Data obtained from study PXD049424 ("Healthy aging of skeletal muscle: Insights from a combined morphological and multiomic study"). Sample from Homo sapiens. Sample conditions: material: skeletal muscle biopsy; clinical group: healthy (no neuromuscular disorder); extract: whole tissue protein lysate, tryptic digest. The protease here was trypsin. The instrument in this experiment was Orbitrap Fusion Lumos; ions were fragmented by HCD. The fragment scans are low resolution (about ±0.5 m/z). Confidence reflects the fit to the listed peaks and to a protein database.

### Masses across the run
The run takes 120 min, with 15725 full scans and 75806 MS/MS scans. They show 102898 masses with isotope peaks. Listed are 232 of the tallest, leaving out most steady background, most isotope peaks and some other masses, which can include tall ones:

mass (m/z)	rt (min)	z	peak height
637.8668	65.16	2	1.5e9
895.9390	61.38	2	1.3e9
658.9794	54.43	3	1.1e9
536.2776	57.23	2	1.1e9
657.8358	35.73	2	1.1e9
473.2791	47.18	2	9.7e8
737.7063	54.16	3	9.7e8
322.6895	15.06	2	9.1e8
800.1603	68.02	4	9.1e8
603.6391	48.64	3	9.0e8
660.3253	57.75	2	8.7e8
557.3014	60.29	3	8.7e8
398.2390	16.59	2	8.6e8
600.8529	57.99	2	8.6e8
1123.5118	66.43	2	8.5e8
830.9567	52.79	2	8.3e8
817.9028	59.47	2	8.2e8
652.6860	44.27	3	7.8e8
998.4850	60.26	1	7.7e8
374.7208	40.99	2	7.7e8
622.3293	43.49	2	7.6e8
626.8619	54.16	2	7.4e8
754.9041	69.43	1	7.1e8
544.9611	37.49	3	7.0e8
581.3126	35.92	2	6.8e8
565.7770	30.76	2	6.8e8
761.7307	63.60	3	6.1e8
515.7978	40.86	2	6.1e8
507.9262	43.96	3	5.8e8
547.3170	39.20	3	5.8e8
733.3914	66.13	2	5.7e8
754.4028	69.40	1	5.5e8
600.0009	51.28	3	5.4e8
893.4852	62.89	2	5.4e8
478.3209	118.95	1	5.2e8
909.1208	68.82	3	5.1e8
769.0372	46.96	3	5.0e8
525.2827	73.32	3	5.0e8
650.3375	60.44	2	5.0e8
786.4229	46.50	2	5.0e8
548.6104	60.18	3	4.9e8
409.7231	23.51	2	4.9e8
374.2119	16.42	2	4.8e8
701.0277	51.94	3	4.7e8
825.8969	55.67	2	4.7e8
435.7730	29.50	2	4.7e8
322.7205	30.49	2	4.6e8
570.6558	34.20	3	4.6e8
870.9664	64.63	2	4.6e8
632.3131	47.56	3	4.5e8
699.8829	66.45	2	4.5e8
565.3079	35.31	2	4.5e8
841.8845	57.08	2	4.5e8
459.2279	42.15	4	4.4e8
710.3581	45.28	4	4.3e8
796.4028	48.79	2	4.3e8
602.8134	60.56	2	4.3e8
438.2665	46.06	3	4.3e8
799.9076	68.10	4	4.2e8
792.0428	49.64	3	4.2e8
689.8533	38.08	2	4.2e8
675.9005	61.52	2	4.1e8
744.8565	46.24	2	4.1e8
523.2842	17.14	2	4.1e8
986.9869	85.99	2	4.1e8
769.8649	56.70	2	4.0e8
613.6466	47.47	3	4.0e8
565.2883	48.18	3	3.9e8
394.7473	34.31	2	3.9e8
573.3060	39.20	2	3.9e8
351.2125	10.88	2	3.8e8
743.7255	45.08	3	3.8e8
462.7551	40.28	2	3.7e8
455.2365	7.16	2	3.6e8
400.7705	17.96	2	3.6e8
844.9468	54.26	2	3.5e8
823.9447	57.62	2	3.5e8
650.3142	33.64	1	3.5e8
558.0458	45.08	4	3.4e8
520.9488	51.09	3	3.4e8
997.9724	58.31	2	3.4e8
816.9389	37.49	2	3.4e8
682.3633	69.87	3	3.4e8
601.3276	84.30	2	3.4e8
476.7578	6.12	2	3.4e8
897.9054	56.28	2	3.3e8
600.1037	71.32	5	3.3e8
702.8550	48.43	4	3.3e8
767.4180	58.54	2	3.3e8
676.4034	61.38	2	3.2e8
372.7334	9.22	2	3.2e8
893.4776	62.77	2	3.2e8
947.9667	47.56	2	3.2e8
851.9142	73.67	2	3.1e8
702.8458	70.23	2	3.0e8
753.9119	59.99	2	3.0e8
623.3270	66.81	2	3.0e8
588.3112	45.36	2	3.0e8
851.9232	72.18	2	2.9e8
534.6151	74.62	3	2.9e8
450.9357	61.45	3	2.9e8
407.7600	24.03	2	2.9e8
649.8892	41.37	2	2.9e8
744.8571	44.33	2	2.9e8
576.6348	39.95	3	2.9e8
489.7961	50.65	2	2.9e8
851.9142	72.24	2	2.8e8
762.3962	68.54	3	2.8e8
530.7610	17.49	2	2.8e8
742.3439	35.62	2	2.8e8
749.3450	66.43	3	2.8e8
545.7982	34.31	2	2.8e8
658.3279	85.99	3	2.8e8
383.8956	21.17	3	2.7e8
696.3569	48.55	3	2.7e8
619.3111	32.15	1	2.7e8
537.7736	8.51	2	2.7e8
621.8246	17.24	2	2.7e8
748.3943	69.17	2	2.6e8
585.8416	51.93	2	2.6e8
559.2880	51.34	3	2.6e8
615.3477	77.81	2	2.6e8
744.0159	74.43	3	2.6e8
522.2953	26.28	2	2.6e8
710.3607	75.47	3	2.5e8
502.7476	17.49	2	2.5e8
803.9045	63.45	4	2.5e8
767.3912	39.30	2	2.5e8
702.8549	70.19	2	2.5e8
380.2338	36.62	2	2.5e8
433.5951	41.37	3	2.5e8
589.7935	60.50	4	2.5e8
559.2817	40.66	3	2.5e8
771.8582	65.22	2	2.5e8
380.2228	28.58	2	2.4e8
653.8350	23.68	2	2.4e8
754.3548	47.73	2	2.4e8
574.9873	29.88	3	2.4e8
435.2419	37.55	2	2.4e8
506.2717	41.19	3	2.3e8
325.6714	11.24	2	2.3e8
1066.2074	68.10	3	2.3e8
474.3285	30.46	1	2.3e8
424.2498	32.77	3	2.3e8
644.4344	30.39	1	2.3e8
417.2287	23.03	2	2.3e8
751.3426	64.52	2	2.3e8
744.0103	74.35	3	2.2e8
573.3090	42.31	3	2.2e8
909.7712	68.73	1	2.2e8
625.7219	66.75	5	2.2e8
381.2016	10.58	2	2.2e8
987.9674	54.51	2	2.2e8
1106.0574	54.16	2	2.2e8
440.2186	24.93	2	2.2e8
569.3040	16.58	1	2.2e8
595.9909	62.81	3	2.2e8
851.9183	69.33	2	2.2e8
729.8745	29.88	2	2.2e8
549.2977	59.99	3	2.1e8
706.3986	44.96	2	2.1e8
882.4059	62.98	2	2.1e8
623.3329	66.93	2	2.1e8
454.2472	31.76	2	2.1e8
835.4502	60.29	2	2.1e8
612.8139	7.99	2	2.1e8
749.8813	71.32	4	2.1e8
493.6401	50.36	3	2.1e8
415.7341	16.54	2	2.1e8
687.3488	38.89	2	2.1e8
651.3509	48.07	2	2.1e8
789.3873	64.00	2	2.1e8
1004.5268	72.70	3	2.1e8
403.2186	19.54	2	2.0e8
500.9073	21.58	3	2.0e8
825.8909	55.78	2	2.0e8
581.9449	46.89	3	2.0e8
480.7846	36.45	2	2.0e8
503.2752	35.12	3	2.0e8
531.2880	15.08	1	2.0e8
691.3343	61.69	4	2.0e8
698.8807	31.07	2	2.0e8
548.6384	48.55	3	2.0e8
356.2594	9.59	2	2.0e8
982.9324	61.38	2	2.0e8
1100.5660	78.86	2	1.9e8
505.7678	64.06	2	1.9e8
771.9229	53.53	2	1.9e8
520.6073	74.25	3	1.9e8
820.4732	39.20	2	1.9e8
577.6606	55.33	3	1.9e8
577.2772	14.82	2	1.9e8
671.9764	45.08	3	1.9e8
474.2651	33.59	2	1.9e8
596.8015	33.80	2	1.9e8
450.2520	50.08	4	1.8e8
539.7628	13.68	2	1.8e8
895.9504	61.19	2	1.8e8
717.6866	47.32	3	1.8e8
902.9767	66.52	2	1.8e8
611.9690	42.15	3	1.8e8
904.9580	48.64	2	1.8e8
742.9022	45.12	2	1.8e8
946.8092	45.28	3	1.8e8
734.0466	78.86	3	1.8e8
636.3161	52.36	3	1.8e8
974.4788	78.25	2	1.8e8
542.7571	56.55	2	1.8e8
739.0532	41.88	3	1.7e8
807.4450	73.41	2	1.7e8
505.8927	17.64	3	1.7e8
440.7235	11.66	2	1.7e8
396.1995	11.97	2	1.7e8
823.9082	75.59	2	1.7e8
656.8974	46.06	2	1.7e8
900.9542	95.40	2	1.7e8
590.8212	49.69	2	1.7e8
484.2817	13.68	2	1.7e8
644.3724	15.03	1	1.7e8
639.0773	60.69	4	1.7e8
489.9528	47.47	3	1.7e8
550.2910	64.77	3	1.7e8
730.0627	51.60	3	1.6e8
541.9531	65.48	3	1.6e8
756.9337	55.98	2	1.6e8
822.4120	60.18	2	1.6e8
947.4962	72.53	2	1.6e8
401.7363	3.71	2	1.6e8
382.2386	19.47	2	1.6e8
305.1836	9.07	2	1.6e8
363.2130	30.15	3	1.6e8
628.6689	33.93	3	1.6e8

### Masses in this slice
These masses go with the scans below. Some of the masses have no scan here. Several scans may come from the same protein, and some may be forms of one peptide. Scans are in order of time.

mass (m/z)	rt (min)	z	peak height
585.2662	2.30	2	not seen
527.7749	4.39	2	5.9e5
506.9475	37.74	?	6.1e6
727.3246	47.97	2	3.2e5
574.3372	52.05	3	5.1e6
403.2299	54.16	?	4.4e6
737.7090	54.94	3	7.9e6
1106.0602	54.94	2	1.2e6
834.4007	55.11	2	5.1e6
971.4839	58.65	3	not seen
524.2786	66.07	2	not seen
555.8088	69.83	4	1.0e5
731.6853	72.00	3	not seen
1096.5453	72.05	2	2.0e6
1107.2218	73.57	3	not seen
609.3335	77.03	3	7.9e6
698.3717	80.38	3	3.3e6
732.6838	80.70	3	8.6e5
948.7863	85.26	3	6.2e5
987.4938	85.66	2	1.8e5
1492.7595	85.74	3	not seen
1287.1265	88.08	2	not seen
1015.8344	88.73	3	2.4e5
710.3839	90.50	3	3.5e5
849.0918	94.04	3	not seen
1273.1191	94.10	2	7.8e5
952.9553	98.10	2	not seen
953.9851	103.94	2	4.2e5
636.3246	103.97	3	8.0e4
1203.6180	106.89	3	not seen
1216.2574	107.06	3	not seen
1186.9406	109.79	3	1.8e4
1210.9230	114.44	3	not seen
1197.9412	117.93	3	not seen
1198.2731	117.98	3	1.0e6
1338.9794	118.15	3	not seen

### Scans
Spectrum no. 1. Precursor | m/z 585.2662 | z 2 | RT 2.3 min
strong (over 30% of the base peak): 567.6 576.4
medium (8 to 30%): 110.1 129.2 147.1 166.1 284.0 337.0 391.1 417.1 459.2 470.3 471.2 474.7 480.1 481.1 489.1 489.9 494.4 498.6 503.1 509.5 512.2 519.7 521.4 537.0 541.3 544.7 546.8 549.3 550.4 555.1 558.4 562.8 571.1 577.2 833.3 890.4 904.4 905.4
Proposed peptides: {"[Formyl]-HNGPEHWHK": "90%"}
Ion assignments:
imm H	110.1
y(1)+	147.1
b(1)+	166.1
y(2)+	284.0
b(3)+	337.0
y(6)++ or b(4)-NH3+	417.1
y(3)+	470.3
p-H2O++	576.4
y(6)+	833.3
y(7)+	890.4

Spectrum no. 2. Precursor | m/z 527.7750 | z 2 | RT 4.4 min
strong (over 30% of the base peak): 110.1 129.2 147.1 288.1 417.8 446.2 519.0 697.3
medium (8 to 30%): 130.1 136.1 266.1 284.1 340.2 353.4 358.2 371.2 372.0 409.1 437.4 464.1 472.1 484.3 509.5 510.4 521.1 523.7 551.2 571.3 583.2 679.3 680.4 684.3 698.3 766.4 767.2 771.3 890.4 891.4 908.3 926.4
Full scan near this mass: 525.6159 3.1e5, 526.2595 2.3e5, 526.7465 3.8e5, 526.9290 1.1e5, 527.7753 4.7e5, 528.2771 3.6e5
Proposed peptides: {"YGHNVISHK": "99%"}
Ion assignments:
imm H	110.1
y(1)-H2O+	129.2
y(1)+	147.1
y(2)-H2O+	266.1
y(2)+	284.1
b(3)-H2O+ or y(6)-H2O++	340.2
b(3)+	358.2
y(3)+	371.2
y(7)++	417.8
y(8)-H2O++	437.4
y(8)++	446.2
b(4)+	472.1
y(4)+	484.3
p-H2O++	519.0
b(5)+	571.3
y(5)+	583.2
y(6)-NH3+	680.4
b(6)+	684.3
y(6)+	697.3
y(6)+ 13C	698.3
b(7)+	771.3
b(8)-H2O+	890.4
y(8)+ or b(8)-NH3+	891.4
b(8)+	908.3

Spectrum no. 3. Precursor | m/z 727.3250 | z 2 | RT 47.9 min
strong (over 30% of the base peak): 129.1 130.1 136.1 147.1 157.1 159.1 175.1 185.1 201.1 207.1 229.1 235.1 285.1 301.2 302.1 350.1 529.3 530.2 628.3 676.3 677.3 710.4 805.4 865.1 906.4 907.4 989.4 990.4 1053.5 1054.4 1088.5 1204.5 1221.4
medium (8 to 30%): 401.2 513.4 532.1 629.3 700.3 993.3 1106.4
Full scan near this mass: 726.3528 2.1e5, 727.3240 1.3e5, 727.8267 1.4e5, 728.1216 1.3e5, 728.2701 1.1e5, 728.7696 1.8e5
Proposed peptides: {"WDVM[Oxidation]TEFPQER": "99%"}
Ion assignments:
y(1)-H2O+	157.1
y(1)+	175.1
b(2)+	302.1
b(3)+	401.2
y(4)+	529.3
y(4)+ 13C	530.2
y(5)+	676.3
y(5)+ 13C	677.3
y(6)+	805.4
y(7)+	906.4
y(8)+	1053.5

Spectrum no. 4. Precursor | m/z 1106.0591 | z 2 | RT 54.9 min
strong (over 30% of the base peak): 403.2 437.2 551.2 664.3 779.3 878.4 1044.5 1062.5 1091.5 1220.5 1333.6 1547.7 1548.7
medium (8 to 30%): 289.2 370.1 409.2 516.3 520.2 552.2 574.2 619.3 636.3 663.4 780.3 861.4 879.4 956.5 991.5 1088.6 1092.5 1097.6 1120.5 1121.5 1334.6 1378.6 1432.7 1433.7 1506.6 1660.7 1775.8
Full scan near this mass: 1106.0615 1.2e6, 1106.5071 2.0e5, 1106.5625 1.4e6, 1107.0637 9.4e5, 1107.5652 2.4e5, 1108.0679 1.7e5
Proposed peptides: {"LGEHNIDVLEGNEQFINAAK": "99%"}
Ion assignments:
y(3)+	289.2
y(4)+	403.2
a(4)+	409.2
b(4)+	437.2
y(5)+	516.3
b(5)+	551.2
b(5)+ 13C	552.2
a(6)+	636.3
y(6)+	663.4
b(6)+	664.3
b(7)+	779.3
b(7)+ 13C	780.3
b(8)-NH3+	861.4
b(8)+	878.4
b(8)+ 13C	879.4
y(17)++	956.5
b(9)+	991.5
y(10)+	1091.5
y(10)+ 13C	1092.5
b(10)+	1120.5
b(10)+ 13C	1121.5
y(11)+	1220.5
y(12)+	1333.6
y(12)+ 13C	1334.6
y(13)+	1432.7
y(13)+ 13C	1433.7
y(14)+	1547.7
b(14)+	1548.7
y(15)+	1660.7

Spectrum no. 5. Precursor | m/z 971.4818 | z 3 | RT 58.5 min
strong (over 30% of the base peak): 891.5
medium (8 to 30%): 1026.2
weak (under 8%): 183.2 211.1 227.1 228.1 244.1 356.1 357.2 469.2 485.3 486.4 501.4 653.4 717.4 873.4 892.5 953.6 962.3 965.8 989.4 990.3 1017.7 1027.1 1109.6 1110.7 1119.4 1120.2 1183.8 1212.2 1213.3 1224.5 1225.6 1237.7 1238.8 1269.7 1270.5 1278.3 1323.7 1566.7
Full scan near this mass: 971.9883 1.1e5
Proposed peptides: {"KLNFN[Deamidated]GEGEPEELMVDNWRPAQPLK": "65%", "KLNFNGEGEPEELMVDNWRPAQPLK at M+1": "10%"}
Ion assignments, assuming the first:
b(3)+	356.1
y(4)+	485.3
y(6)+	653.4
y(23)+++	891.5
y(16)++	962.3
y(17)++	1026.2
y(9)+	1109.6
y(10)+	1224.5
y(10)+ 13C	1225.6
b(22)-H2O++	1269.7
y(11)+	1323.7

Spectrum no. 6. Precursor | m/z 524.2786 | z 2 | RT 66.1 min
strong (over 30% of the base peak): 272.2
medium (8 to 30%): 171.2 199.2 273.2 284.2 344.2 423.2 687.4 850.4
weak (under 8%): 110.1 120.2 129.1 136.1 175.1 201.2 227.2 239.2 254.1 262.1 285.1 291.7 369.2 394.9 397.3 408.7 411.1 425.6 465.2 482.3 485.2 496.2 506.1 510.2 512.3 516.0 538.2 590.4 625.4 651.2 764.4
Proposed peptides: {"LGLLLDC[Trioxidation]PR": "90%"}
Ion assignments:
b(2)+	171.2
y(1)+	175.1
y(2)-H2O+	254.1
y(2)+	272.2
b(3)+	284.2
a(4)+	369.2
b(4)+	397.3
y(3)+	423.2
a(5)+	482.3
b(5)+	510.2
y(4)+	538.2
b(6)+	625.4
y(5)+	651.2
y(6)+	764.4

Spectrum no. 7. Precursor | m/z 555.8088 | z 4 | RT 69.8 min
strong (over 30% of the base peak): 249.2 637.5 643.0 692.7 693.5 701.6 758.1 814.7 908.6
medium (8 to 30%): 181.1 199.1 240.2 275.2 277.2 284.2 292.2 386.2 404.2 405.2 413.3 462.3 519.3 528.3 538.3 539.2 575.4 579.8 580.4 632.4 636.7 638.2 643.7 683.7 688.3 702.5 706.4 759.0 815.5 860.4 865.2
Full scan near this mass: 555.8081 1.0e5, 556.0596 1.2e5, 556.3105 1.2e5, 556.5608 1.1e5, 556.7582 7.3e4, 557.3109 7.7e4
Proposed peptides: {"LYQSTLLQDGLKDLLDEKK": "99%"}
Ion assignments:
a(2)+	249.2
y(2)+	275.2
b(2)+	277.2
y(3)-H2O+	386.2
y(3)+	404.2
b(3)+	405.2
y(4)+	519.3
b(5)-H2O+	575.4
y(10)++	579.8
y(5)+	632.4
y(11)++	637.5
y(12)++	701.6
b(6)+	706.4
y(13)++	758.1
y(14)++	814.7
y(7)+	860.4
y(15)++	865.2
y(16)++	908.6

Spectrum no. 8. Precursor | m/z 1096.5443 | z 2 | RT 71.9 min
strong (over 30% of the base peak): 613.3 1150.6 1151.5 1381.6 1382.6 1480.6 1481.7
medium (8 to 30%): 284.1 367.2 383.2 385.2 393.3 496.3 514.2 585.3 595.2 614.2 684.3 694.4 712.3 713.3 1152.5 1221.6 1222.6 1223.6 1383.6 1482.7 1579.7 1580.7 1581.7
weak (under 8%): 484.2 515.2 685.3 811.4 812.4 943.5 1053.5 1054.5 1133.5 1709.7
Proposed peptides: {"VPADTEVVC[Carbamidomethyl]APPTAYIDFAR": "90%"}
Ion assignments:
b(4)+	383.2
y(3)+	393.3
b(5)+	484.2
a(6)+	585.3
b(6)-H2O+	595.2
b(6)+	613.3
b(6)+ 13C	614.2
a(7)+	684.3
b(7)-H2O+	694.4
b(7)+	712.3
b(7)+ 13C	713.3
b(8)+	811.4
a(9)+	943.5
y(9)+	1053.5
y(10)-NH3+	1133.5
y(10)+	1150.6
y(11)+	1221.6
y(12)+	1381.6
y(13)+	1480.6
y(14)+	1579.7

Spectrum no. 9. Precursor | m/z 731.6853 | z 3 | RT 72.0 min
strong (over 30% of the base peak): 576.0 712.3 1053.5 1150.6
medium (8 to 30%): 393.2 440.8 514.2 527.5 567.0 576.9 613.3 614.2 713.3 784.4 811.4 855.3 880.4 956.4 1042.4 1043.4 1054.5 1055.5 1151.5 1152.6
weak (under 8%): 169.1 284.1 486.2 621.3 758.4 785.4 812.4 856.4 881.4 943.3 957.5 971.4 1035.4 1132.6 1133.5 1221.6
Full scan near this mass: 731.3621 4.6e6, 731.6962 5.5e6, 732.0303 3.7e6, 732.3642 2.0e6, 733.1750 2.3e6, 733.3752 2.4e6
Proposed peptides: {"VPADTEVVC[Carbamidomethyl]APPTAYIDFAR at M+1": "85%"}
Ion assignments:
a(2)+	169.1
y(3)+	393.2
b(9)++	486.2
y(9)++	527.5
y(10)-H2O++	567.0
y(10)++	576.0
b(6)+	613.3
b(6)+ 13C	614.2
y(5)+	621.3
b(7)+	712.3
b(7)+ 13C	713.3
y(6)+	784.4
y(6)+ 13C	785.4
b(8)+	811.4
b(8)+ 13C	812.4
y(7)+ or y(15)++	855.3
a(9)+	943.3
y(8)+	956.4
y(8)+ 13C	957.5
b(9)+	971.4
y(9)-H2O+	1035.4
b(10)+	1042.4
y(9)+	1053.5
y(9)+ 13C	1054.5
y(10)-H2O+	1132.6
y(10)-NH3+	1133.5
y(10)+	1150.6
y(10)+ 13C	1151.5
y(11)+	1221.6

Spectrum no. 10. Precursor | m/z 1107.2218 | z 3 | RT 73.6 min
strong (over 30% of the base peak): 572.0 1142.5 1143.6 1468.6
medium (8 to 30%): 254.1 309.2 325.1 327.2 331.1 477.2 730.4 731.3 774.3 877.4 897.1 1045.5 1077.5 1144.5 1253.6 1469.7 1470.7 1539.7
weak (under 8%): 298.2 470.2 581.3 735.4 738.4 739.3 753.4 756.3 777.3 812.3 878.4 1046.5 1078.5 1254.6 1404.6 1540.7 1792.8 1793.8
Proposed peptides: {"SSSSQPVTPVSPVWSPGVAPTQ[Deamidated]PPAFPTSNPSK": "45%", "SSSSQPVTPVSPVWSPGVAPTQPPAFPTSN[Deamidated]PSK": "20%", "SSSSQPVTPVSPVWSPGVAPTQPPAFPTSNPSK at M+1": "10%"}
Ion assignments, assuming the first:
y(3)+ or b(4)-H2O+	331.1
b(5)+	477.2
y(11)++	572.0
y(7)+	730.4
y(7)+ 13C	731.3
y(14)++	735.4
b(8)-H2O+	756.3
b(8)+	774.3
b(16)++	812.3
y(8)+	877.4
y(18)++	897.1
y(10)+	1045.5
y(10)+ 13C	1046.5
y(11)+	1142.5
y(11)+ 13C	1143.6
b(13)+	1253.6
y(14)+	1469.7
y(14)+ 13C	1470.7

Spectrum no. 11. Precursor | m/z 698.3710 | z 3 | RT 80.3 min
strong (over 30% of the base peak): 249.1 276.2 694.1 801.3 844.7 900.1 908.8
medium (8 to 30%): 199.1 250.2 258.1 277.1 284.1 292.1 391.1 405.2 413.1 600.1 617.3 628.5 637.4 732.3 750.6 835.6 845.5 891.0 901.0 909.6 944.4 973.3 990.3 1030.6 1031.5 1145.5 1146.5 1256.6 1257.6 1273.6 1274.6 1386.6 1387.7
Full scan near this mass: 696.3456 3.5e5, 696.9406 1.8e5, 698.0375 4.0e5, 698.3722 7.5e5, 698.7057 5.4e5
Compared with scan 7, this peptide measures about 127.11 Da lighter. Recurring here: scan 7's b(3)+. Moved by the same mass, divided by the ion's charge: scan 7's y(13)++ to 694.1 (y(12)++ here), y(15)++ to 801.3 (y(14)++ here), y(16)++ to 844.7 (y(15)++ here).
Proposed peptides: {"LYQSTLLQ[Deamidated]DGLKDLLDEK": "65%", "LYQ[Deamidated]STLLQDGLKDLLDEK": "15%"}
Ion assignments, assuming the first:
a(2)+	249.1
y(2)-H2O+	258.1
y(2)+	276.2
y(3)+	391.1
b(3)+	405.2
y(5)+	617.3
y(12)++	694.1
y(6)+	732.3
y(14)++	801.3
y(15)++	844.7
y(16)-H2O++	900.1
y(16)++	908.8
y(17)++	990.3
y(9)+	1030.6
y(9)+ 13C	1031.5
y(10)+	1145.5
y(10)+ 13C	1146.5
y(11)-H2O+	1256.6
y(11)-H2O+ 13C	1257.6
y(11)+	1274.6

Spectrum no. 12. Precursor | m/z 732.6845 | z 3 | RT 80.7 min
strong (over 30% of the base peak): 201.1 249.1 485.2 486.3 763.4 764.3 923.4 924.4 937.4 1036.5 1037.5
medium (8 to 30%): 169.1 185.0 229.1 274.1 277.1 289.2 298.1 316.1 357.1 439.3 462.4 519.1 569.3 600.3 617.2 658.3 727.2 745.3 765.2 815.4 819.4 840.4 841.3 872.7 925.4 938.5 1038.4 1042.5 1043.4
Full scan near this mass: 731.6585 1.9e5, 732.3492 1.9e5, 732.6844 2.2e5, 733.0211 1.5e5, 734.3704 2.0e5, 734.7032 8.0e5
Proposed peptides: {"DLQTEASLDSVLC[Carbamidomethyl]YDPVAAK at M+1": "55%"}
Ion assignments:
a(2)+	201.1
b(2)+	229.1
y(3)+	289.2
b(3)+	357.1
y(8)++	462.4
y(5)+	485.2
y(5)+ 13C	486.3
b(5)-H2O+	569.3
y(6)+	600.3
b(6)+	658.3
b(7)-H2O+	727.2
b(7)+	745.3
y(7)+	763.4
b(8)-H2O+	840.4
b(8)-NH3+	841.3
y(8)+	923.4
y(8)+ 13C	924.4
y(9)+	1036.5
y(9)+ 13C	1037.5
b(10)-H2O+	1042.5

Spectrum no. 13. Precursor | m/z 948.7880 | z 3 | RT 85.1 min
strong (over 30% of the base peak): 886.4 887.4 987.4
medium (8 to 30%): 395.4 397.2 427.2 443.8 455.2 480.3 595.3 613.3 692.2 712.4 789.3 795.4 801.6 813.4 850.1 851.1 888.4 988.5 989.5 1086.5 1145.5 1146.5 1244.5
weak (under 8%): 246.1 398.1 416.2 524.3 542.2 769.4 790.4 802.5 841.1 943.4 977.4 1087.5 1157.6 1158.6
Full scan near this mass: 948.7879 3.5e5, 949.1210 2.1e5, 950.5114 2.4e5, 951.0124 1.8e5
Proposed peptides: {"N[Deamidated]MTSPIADFPAPPPYSAVTPPPDAFSR": "35%"}
Ion assignments:
y(7)++	395.4
b(8)++	416.2
y(8)++	443.8
y(4)+	480.3
y(5)+	595.3
y(6)+	692.2
y(7)+	789.3
y(7)+ 13C	790.4
y(15)++	801.6
y(16)-H2O++	841.1
y(16)++	850.1
y(8)+	886.4
y(8)+ 13C	887.4
y(9)+	987.4
y(9)+ 13C	988.5
y(10)+	1086.5
y(10)+ 13C	1087.5
y(11)+	1157.6
y(12)+	1244.5

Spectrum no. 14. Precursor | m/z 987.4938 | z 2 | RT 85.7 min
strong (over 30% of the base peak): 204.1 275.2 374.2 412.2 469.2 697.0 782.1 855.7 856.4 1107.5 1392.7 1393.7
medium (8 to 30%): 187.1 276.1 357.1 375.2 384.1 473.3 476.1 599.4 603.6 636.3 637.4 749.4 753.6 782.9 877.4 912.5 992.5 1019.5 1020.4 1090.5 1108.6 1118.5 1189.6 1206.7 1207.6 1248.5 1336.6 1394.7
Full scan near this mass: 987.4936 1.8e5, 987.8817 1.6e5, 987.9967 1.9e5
Proposed peptides: {"C[Trioxidation]LFGLGEVDDKIYVVAGK": "85%"}
Ion assignments:
y(2)-NH3+	187.1
y(2)+	204.1
y(3)+	275.2
y(4)-NH3+	357.1
y(4)+	374.2
a(3)+	384.1
b(3)+	412.2
b(4)+	469.2
y(5)+	473.3
y(6)+	636.3
y(6)+ 13C	637.4
y(13)++	697.0
y(7)+	749.4
y(14)++	753.6
y(15)++	782.1
y(16)++	855.7
y(8)+	877.4
y(9)+	992.5
y(10)-NH3+	1090.5
y(10)+	1107.5
y(10)+ 13C	1108.6
y(11)-NH3+	1189.6
y(11)+	1206.7
y(11)+ 13C	1207.6
y(13)+	1392.7

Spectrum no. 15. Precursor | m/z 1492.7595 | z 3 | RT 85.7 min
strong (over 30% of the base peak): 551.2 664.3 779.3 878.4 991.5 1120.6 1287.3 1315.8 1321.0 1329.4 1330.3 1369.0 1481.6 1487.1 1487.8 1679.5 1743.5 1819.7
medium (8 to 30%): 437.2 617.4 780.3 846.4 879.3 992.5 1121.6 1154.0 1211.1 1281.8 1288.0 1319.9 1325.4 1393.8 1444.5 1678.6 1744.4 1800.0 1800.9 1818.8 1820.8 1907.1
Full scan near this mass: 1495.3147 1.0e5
Proposed peptides: {"LGEHNIDVLEGNEQFINAAKIITHPNFN[Deamidated]GNTLDNDIMLIK": "30%", "LGEHNIDVLEGNEQFIN[Deamidated]AAKIITHPNFNGNTLDNDIMLIK": "15%", "LGEHNIDVLEGN[Deamidated]EQFINAAKIITHPNFNGNTLDNDIMLIK": "15%", "LGEHNIDVLEGNEQ[Deamidated]FINAAKIITHPNFNGNTLDNDIMLIK": "10%"}
Ion assignments, assuming the first:
b(4)+	437.2
b(5)+	551.2
y(5)+	617.4
b(6)+	664.3
b(7)+	779.3
b(7)+ 13C	780.3
y(7)+	846.4
b(8)+	878.4
b(8)+ 13C	879.3
b(9)+	991.5
b(9)+ 13C	992.5
b(10)+	1120.6
b(10)+ 13C	1121.6
b(21)++	1154.0
b(33)+++	1211.1
b(35)+++	1287.3
b(24)++	1329.4
b(37)+++ or b(25)-H2O++	1369.0
b(39)+++	1444.5
y(31)++	1743.5
y(32)++	1800.0
y(16)+	1819.7
y(16)+ 13C	1820.8
y(34)++	1907.1

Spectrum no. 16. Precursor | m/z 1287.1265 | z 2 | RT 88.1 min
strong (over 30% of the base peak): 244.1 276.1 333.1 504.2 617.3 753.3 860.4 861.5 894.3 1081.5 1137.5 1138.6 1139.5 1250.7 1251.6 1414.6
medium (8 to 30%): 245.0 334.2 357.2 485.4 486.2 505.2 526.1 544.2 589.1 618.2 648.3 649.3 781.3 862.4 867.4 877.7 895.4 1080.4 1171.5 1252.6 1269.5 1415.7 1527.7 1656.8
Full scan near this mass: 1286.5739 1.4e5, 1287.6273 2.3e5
Proposed peptides: not identified

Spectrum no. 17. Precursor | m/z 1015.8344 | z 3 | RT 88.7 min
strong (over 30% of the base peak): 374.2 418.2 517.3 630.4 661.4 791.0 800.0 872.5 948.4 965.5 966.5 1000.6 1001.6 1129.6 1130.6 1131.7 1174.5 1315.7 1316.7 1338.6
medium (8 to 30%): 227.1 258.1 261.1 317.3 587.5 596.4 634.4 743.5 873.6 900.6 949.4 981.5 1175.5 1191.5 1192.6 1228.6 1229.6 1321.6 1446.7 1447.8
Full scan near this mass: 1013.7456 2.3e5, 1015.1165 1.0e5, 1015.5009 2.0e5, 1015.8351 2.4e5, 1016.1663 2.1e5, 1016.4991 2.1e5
Proposed peptides: {"QFAPIHAEAPEFMEMSVEQ[Deamidated]EILVTGIK": "70%", "QFAPIHAEAPEFMEMSVEQEILVTGIK at M+1": "15%"}
Ion assignments, assuming the first:
b(2)-H2O+	258.1
y(3)+	317.3
y(4)+	418.2
y(5)+	517.3
b(11)-H2O++	587.5
b(11)++	596.4
y(6)+	630.4
y(7)+	743.5
b(14)-H2O++	791.0
b(14)++	800.0
y(8)+	872.5
y(8)+ 13C	873.6
y(24)+++ or b(16)-NH3++	900.6
b(9)-NH3+	948.4
b(9)-NH3+ 13C	949.4
b(9)+	965.5
y(10)+	1130.6
y(10)+ 13C	1131.7
b(11)-NH3+	1174.5
b(11)-NH3+ 13C	1175.5
b(11)+	1191.5
b(11)+ 13C	1192.6
y(11)+	1229.6
y(12)+	1316.7
b(12)-NH3+	1321.6
b(12)+	1338.6
y(13)+	1447.8

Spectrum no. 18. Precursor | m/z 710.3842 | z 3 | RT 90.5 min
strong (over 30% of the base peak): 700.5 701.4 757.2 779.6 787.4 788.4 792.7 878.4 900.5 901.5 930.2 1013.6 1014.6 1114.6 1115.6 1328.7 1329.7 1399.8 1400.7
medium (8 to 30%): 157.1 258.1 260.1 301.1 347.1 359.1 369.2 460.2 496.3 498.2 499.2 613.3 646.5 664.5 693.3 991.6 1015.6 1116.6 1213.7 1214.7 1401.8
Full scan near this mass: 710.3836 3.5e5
Proposed peptides: {"VGLSGMAIADVTLLSGFHALR at M+1": "25%"}
Ion assignments:
b(2)+	157.1
y(3)+	359.1
y(4)+	496.3
y(13)++ or y(6)+	700.5
y(14)++	757.2
y(7)+	787.4
y(7)+ 13C	788.4
y(15)++	792.7
y(8)+	900.5
y(8)+ 13C	901.5
y(18)++	930.2
y(9)+	1013.6
y(10)+	1114.6
y(11)+	1213.7
y(11)+ 13C	1214.7
y(12)+	1328.7
y(12)+ 13C	1329.7
y(13)+	1399.8

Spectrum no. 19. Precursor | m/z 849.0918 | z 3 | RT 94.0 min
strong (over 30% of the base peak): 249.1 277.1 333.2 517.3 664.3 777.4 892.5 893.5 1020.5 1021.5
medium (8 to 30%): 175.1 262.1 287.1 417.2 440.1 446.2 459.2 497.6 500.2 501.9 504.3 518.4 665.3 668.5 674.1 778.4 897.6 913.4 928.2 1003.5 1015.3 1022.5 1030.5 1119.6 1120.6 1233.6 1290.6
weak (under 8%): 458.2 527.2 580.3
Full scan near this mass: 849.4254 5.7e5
Proposed peptides: {"YLYSASIDLNDGNVQDIFALASR": "99%"}
Ion assignments:
y(1)+	175.1
a(2)+	249.1
y(2)+	262.1
b(2)+	277.1
y(3)+	333.2
b(3)+	440.1
y(4)+	446.2
y(5)-NH3+	500.2
y(5)+	517.3
y(5)+ 13C	518.4
b(4)+	527.2
b(5)-H2O+	580.3
y(6)+	664.3
y(6)+ 13C	665.3
y(7)+	777.4
y(7)+ 13C	778.4
y(8)+	892.5
y(8)+ 13C	893.5
b(8)+	913.4
y(9)-NH3+	1003.5
b(18)++	1015.3
y(9)+	1020.5
y(9)+ 13C	1021.5
y(10)+	1119.6
y(10)+ 13C	1120.6
y(11)+	1233.6
y(12)+	1290.6

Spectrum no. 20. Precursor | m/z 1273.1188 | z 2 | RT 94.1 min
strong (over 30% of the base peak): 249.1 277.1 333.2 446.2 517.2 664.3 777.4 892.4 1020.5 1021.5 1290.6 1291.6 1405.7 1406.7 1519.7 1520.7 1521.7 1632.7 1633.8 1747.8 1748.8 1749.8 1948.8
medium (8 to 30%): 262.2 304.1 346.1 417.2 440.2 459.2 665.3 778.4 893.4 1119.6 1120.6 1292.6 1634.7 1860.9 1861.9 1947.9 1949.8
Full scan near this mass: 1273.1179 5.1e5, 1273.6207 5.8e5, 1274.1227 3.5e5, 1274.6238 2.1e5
Same neutral mass as scan 19, at another charge and at about the same time. Shared peaks include that scan's y(4)+, y(5)+, y(6)+, y(7)+, y(8)+, y(9)+, y(10)+ and y(12)+.
Proposed peptides: {"YLYSASIDLNDGNVQDIFALASR": "90%"}
Ion assignments:
a(2)+	249.1
y(2)+	262.2
b(2)+	277.1
y(3)+	333.2
b(3)+	440.2
y(4)+	446.2
y(5)+	517.2
y(6)+	664.3
y(6)+ 13C	665.3
y(7)+	777.4
y(7)+ 13C	778.4
y(8)+	892.4
y(8)+ 13C	893.4
y(9)+	1020.5
y(9)+ 13C	1021.5
y(10)+	1119.6
y(10)+ 13C	1120.6
y(12)+	1290.6
y(12)+ 13C	1291.6
y(13)+	1405.7
y(13)+ 13C	1406.7
y(14)+	1519.7
y(14)+ 13C	1520.7
y(15)+	1632.7
y(16)+	1747.8
y(17)+	1860.9
y(17)+ 13C	1861.9
y(18)+	1947.9

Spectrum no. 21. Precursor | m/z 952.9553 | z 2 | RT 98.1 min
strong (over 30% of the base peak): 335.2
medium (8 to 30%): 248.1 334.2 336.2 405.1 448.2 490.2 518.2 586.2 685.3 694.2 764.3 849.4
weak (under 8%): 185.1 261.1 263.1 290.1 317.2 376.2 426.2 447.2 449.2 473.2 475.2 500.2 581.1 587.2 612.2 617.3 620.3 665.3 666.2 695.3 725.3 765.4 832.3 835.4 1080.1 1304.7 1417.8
Proposed peptides: {"AAFDIFVLGAEDGC[Trioxidation]ISTK": "35%"}
Ion assignments:
y(2)+	248.1
b(3)+	290.1
y(3)-H2O+	317.2
y(3)+	335.2
b(4)+	405.1
y(4)+	448.2
y(4)+ 13C	449.2
a(5)+	490.2
b(5)-H2O+	500.2
b(5)+	518.2
b(6)+	665.3
y(13)-H2O++	685.3
y(13)++	694.2
b(7)+	764.3
b(7)+ 13C	765.4
a(8)+	849.4

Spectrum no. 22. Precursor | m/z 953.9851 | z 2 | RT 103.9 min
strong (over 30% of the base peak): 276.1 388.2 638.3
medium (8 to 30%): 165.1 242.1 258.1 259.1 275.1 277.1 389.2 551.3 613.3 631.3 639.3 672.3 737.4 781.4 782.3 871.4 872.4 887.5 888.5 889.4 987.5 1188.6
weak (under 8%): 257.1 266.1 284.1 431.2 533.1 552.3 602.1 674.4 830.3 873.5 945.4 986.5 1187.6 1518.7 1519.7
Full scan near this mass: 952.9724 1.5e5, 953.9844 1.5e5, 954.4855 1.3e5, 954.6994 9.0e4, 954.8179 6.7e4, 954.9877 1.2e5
Proposed peptides: {"FQIPSVFTVC[Trioxidation]VSYLQK": "90%"}
Ion assignments:
y(2)-H2O+	257.1
b(2)-H2O+ or y(2)-NH3+	258.1
b(2)-NH3+	259.1
y(2)+	275.1
b(2)+	276.1
y(3)+	388.2
b(3)+	389.2
y(4)+	551.3
y(4)+ 13C	552.3
y(5)+	638.3
y(5)+ 13C	639.3
b(6)+	672.3
y(6)+	737.4
y(7)-NH3+ or y(15)-H2O++	871.4
y(7)+	888.5
y(7)+ 13C	889.4
y(8)+	987.5
y(13)+	1518.7
b(13)+	1519.7

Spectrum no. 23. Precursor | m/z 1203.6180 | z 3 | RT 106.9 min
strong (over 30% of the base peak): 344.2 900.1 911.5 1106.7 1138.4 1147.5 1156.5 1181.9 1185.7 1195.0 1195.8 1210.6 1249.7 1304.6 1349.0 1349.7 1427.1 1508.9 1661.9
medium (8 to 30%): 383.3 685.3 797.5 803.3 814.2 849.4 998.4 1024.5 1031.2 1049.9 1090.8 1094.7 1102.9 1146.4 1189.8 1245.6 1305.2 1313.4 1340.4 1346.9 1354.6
Proposed peptides: {"C[Trioxidation]VASNAYGVAQSVVNLSVHGPPTVSVLPEGPVWVK": "35%"}
Ion assignments:
y(6)+	685.3
y(7)-NH3+	797.5
y(15)++	803.3
b(8)+	814.2
y(17)++	900.1
y(8)+	911.5
y(9)+	1024.5
y(20)++	1049.9
y(32)-H2O+++ or b(22)-H2O++	1090.8
y(21)++	1106.7
y(22)++	1156.5
y(11)+	1210.6
y(24)++	1249.7
y(25)++	1313.4
y(26)++	1349.0
b(27)++	1349.7
y(28)++	1427.1
y(16)+	1661.9

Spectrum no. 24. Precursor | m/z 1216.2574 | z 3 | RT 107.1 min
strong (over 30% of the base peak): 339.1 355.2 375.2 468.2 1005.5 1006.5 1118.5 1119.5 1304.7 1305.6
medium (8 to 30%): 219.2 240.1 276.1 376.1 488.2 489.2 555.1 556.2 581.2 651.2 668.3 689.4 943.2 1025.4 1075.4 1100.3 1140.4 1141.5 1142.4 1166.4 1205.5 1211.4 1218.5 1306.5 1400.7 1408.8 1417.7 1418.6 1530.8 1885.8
Proposed peptides: {"FVQIC[Trioxidation]KEEDFM[Oxidation]QLSPQELISVISNDSLNVEK": "25%", "FVQIC[Trioxidation]KEEDFMQLSP[Oxidation]QELISVISNDSLNVEK": "10%"}
Ion assignments, assuming the first:
a(2)+	219.2
y(2)+	276.1
y(3)+ or b(3)+	375.2
b(4)+	488.2
y(4)+	489.2
y(6)+	689.4
y(17)++	943.2
y(9)+	1005.5
y(9)+ 13C	1006.5
b(8)+	1025.4
y(10)+	1118.5
y(10)+ 13C	1119.5
b(9)+	1140.4
b(9)+ 13C	1141.5
y(12)+	1304.7
y(12)+ 13C	1305.6
y(13)-NH3+	1400.7
y(13)+	1417.7
y(13)+ 13C	1418.6
y(14)+	1530.8

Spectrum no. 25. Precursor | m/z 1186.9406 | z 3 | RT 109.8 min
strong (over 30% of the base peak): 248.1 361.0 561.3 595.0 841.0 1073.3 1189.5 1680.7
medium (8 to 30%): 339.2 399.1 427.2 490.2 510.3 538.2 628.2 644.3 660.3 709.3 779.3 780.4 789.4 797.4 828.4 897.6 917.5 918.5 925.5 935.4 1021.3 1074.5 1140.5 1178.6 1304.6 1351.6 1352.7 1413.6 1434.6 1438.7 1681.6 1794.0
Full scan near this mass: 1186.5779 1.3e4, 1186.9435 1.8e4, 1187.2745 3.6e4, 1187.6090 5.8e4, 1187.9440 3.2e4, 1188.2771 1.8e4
Proposed peptides: {"EDTPIQLQELLALETALGGQC[Trioxidation]VDRQEVAEITK": "85%"}
Ion assignments:
y(2)+	248.1
y(3)+	361.0
b(7)++	399.1
y(4)+	490.2
b(5)-H2O+	538.2
y(5)+	561.3
y(10)++	595.0
y(11)++	644.3
y(6)+	660.3
b(7)-H2O+	779.3
y(7)+	789.4
b(7)+	797.4
y(15)++	841.0
y(16)++	897.6
y(8)+	917.5
b(8)+	925.5
y(9)+	1073.3
y(9)+ 13C	1074.5
y(21)++	1140.5
b(12)+	1351.6
b(12)+ 13C	1352.7
y(12)+ or y(26)++	1438.7
y(15)+	1680.7
y(15)+ 13C	1681.6

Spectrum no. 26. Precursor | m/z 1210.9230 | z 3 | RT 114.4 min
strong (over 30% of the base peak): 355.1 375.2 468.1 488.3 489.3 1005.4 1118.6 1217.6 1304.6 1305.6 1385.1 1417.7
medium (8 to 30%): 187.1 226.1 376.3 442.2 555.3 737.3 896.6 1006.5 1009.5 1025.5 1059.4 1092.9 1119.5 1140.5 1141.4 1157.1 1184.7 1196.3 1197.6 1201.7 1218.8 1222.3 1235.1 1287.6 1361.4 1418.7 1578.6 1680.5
Proposed peptides: {"FVQIC[Trioxidation]KEEDFMQLSPQELISVISNDSLNVEK": "35%"}
Ion assignments:
y(3)+ or b(3)+	375.2
b(4)+	488.3
y(4)+	489.3
y(9)+	1005.4
y(9)+ 13C	1006.5
b(8)+	1025.5
y(10)+	1118.6
y(10)+ 13C	1119.5
b(9)+	1140.5
y(11)+	1217.6
y(11)+ 13C	1218.8
b(10)+	1287.6
y(12)+	1304.6
y(12)+ 13C	1305.6
y(13)+	1417.7
y(13)+ 13C	1418.7

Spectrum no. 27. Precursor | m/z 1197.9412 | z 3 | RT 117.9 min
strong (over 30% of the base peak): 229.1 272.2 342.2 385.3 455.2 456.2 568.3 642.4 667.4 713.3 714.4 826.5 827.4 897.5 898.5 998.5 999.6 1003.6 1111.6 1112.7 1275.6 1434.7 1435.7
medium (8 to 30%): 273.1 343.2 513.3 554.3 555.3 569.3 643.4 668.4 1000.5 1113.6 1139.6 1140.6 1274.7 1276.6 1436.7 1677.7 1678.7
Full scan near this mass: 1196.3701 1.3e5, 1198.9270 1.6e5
Proposed peptides: {"DLILLVNDTAAVAYDPTENEC[Carbamidomethyl]YLTALAEQIPR": "90%"}
Ion assignments:
b(2)+	229.1
y(2)+	272.2
b(3)+	342.2
y(3)+	385.3
b(4)+	455.2
y(4)+	513.3
b(5)+	568.3
b(5)+ 13C	569.3
y(5)+	642.4
y(5)+ 13C	643.4
b(6)+	667.4
y(6)+	713.3
y(6)+ 13C	714.4
y(7)+	826.5
y(7)+ 13C	827.4
y(8)+	897.5
y(8)+ 13C	898.5
y(9)+	998.5
y(9)+ 13C	999.6
y(10)+	1111.6
y(10)+ 13C	1112.7
b(11)+	1139.6
y(11)+	1274.7
y(12)+	1434.7
y(14)+	1677.7
y(14)+ 13C	1678.7

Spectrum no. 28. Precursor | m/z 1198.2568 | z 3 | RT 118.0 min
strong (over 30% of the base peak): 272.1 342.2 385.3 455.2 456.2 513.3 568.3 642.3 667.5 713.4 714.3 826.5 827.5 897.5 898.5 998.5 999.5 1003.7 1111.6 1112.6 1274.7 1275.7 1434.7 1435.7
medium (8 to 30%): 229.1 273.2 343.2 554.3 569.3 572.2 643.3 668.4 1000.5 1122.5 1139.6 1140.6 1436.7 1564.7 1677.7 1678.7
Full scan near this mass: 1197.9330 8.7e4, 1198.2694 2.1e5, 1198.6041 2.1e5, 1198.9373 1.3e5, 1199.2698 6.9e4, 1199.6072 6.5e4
Relative to scan 27, the neutral mass is about 0.95 Da heavier. Shared peaks include scan 27's y(5)+, y(6)+, y(7)+, y(8)+, y(9)+, y(10)+, y(11)+ and y(12)+.
Proposed peptides: {"DLILLVNDTAAVAYDPTEN[Deamidated]EC[Carbamidomethyl]YLTALAEQIPR": "60%", "DLILLVN[Deamidated]DTAAVAYDPTENEC[Carbamidomethyl]YLTALAEQIPR": "10%", "DLILLVNDTAAVAYDPTENEC[Carbamidomethyl]YLTALAEQIPR at M+1": "5%"}
Ion assignments, assuming the first:
b(2)+	229.1
y(2)+	272.1
b(3)+	342.2
y(3)+	385.3
b(4)+	455.2
y(4)+	513.3
b(5)+	568.3
y(5)+	642.3
b(6)+	667.5
y(6)+	713.4
y(6)+ 13C	714.3
y(7)+	826.5
y(7)+ 13C	827.5
y(8)+	897.5
y(8)+ 13C	898.5
y(9)+	998.5
y(9)+ 13C	999.5
y(17)++	1003.7
y(10)+	1111.6
y(10)+ 13C	1112.6
b(11)-NH3+	1122.5
b(11)+	1139.6
y(11)+	1274.7
y(12)+	1434.7
y(12)+ 13C	1435.7
y(14)+	1678.7

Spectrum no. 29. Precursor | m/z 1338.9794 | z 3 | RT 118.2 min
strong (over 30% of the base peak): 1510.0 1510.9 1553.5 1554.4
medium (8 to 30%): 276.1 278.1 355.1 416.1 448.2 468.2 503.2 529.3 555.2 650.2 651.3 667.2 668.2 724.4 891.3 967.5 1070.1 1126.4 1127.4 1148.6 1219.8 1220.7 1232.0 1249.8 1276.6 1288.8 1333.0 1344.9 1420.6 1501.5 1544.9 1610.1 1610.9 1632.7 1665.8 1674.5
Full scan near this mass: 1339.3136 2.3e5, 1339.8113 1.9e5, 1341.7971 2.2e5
Proposed peptides: {"EEDFM[Oxidation]QLSPQELISVISNDSLNVEKEEAVFEAVMK at M+1": "50%", "EEDFM[Oxidation]QLSPQ[Deamidated]ELISVISNDSLNVEKEEAVFEAVMK": "10%", "EEDFM[Oxidation]QLSPQELISVISNDSLN[Deamidated]VEKEEAVFEAVMK": "10%", "EEDFM[Oxidation]QLSPQELISVISN[Deamidated]DSLNVEKEEAVFEAVMK": "10%"}
Ion assignments, assuming the first:
y(2)+	278.1
y(4)+	448.2
b(4)-H2O+	503.2
b(5)-H2O+	650.2
b(5)+	668.2
y(6)+	724.4
b(7)-H2O+	891.3
y(19)++	1070.1
y(20)++	1126.4
y(22)++	1219.8
y(23)++	1276.6
y(27)++	1510.0
y(28)++	1553.5
y(29)++	1610.1

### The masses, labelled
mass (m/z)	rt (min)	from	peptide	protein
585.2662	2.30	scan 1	[Formyl]-HNGPEHWHK	CA2
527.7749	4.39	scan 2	YGHNVISHK	KLHL41
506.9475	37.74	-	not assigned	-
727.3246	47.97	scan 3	WDVM[Oxidation]TEFPQER	KLHL41
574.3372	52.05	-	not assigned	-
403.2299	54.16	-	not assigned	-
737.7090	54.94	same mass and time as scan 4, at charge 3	LGEHNIDVLEGNEQFINAAK	Trypsin (P00761) of Sus scrofa, a contaminant
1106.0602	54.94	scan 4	LGEHNIDVLEGNEQFINAAK	Trypsin (P00761) of Sus scrofa, a contaminant
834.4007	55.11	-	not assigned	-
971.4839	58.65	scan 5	KLNFN[Deamidated]GEGEPEELMVDNWRPAQPLK (uncertain)	CA2, if the peptide is right
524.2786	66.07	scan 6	LGLLLDC[Trioxidation]PR	KLHL41
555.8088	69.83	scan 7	LYQSTLLQDGLKDLLDEKK	KLHL41
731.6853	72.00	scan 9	VPADTEVVC[Carbamidomethyl]APPTAYIDFAR at M+1	TPI1
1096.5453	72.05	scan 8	VPADTEVVC[Carbamidomethyl]APPTAYIDFAR	TPI1
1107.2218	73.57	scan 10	SSSSQPVTPVSPVWSPGVAPTQ[Deamidated]PPAFPTSNPSK (only a guess)	SYNPO2, if the peptide is right
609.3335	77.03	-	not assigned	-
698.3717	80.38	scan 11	LYQSTLLQ[Deamidated]DGLKDLLDEK (uncertain)	KLHL41, if the peptide is right
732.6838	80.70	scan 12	DLQTEASLDSVLC[Carbamidomethyl]YDPVAAK at M+1 (uncertain)	KLHL41, if the peptide is right
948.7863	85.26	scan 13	N[Deamidated]MTSPIADFPAPPPYSAVTPPPDAFSR (only a guess)	SYNPO2, if the peptide is right
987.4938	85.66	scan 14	C[Trioxidation]LFGLGEVDDKIYVVAGK	KLHL41
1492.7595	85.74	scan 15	LGEHNIDVLEGNEQFINAAKIITHPNFN[Deamidated]GNTLDNDIMLIK (only a guess)	Trypsin (P00761) of Sus scrofa, a contaminant, if the peptide is right
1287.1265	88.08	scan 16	not assigned	-
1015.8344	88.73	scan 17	QFAPIHAEAPEFMEMSVEQ[Deamidated]EILVTGIK (uncertain)	ATP5F1B
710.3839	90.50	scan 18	VGLSGMAIADVTLLSGFHALR at M+1 (only a guess)	C4B (or a close relative), if the peptide is right
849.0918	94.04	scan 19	YLYSASIDLNDGNVQDIFALASR	KLHL41
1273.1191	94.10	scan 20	YLYSASIDLNDGNVQDIFALASR	KLHL41
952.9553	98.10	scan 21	AAFDIFVLGAEDGC[Trioxidation]ISTK (only a guess)	TNNC1, if the peptide is right
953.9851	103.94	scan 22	FQIPSVFTVC[Trioxidation]VSYLQK	KLHL41
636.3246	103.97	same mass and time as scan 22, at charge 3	FQIPSVFTVC[Trioxidation]VSYLQK	KLHL41
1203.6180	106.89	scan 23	C[Trioxidation]VASNAYGVAQSVVNLSVHGPPTVSVLPEGPVWVK (only a guess)	HSPG2, if the peptide is right
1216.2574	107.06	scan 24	FVQIC[Trioxidation]KEEDFM[Oxidation]QLSPQELISVISNDSLNVEK (only a guess)	KLHL41, if the peptide is right
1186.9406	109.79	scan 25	EDTPIQLQELLALETALGGQC[Trioxidation]VDRQEVAEITK	TCAP
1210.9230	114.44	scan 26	FVQIC[Trioxidation]KEEDFMQLSPQELISVISNDSLNVEK (only a guess)	KLHL41, if the peptide is right
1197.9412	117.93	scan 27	DLILLVNDTAAVAYDPTENEC[Carbamidomethyl]YLTALAEQIPR	KLHL41
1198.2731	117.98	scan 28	DLILLVNDTAAVAYDPTEN[Deamidated]EC[Carbamidomethyl]YLTALAEQIPR (uncertain)	KLHL41, if the peptide is right
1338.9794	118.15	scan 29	EEDFM[Oxidation]QLSPQELISVISNDSLNVEKEEAVFEAVMK at M+1 (modification uncertain)	KLHL41

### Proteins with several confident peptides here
- Scans 2, 3, 6, 7, 14, 19, 20, 22, 27 and 29: 9 peptides of Kelch-like protein 41 (KLHL41, O60662). These scans cover residues 13-31, 90-128, 141-149, 168-202, 304-335, 389-406, 438-446 and 522-532 of its 606 residues. Scans 11, 12, 24, 26 and 28 may belong here too.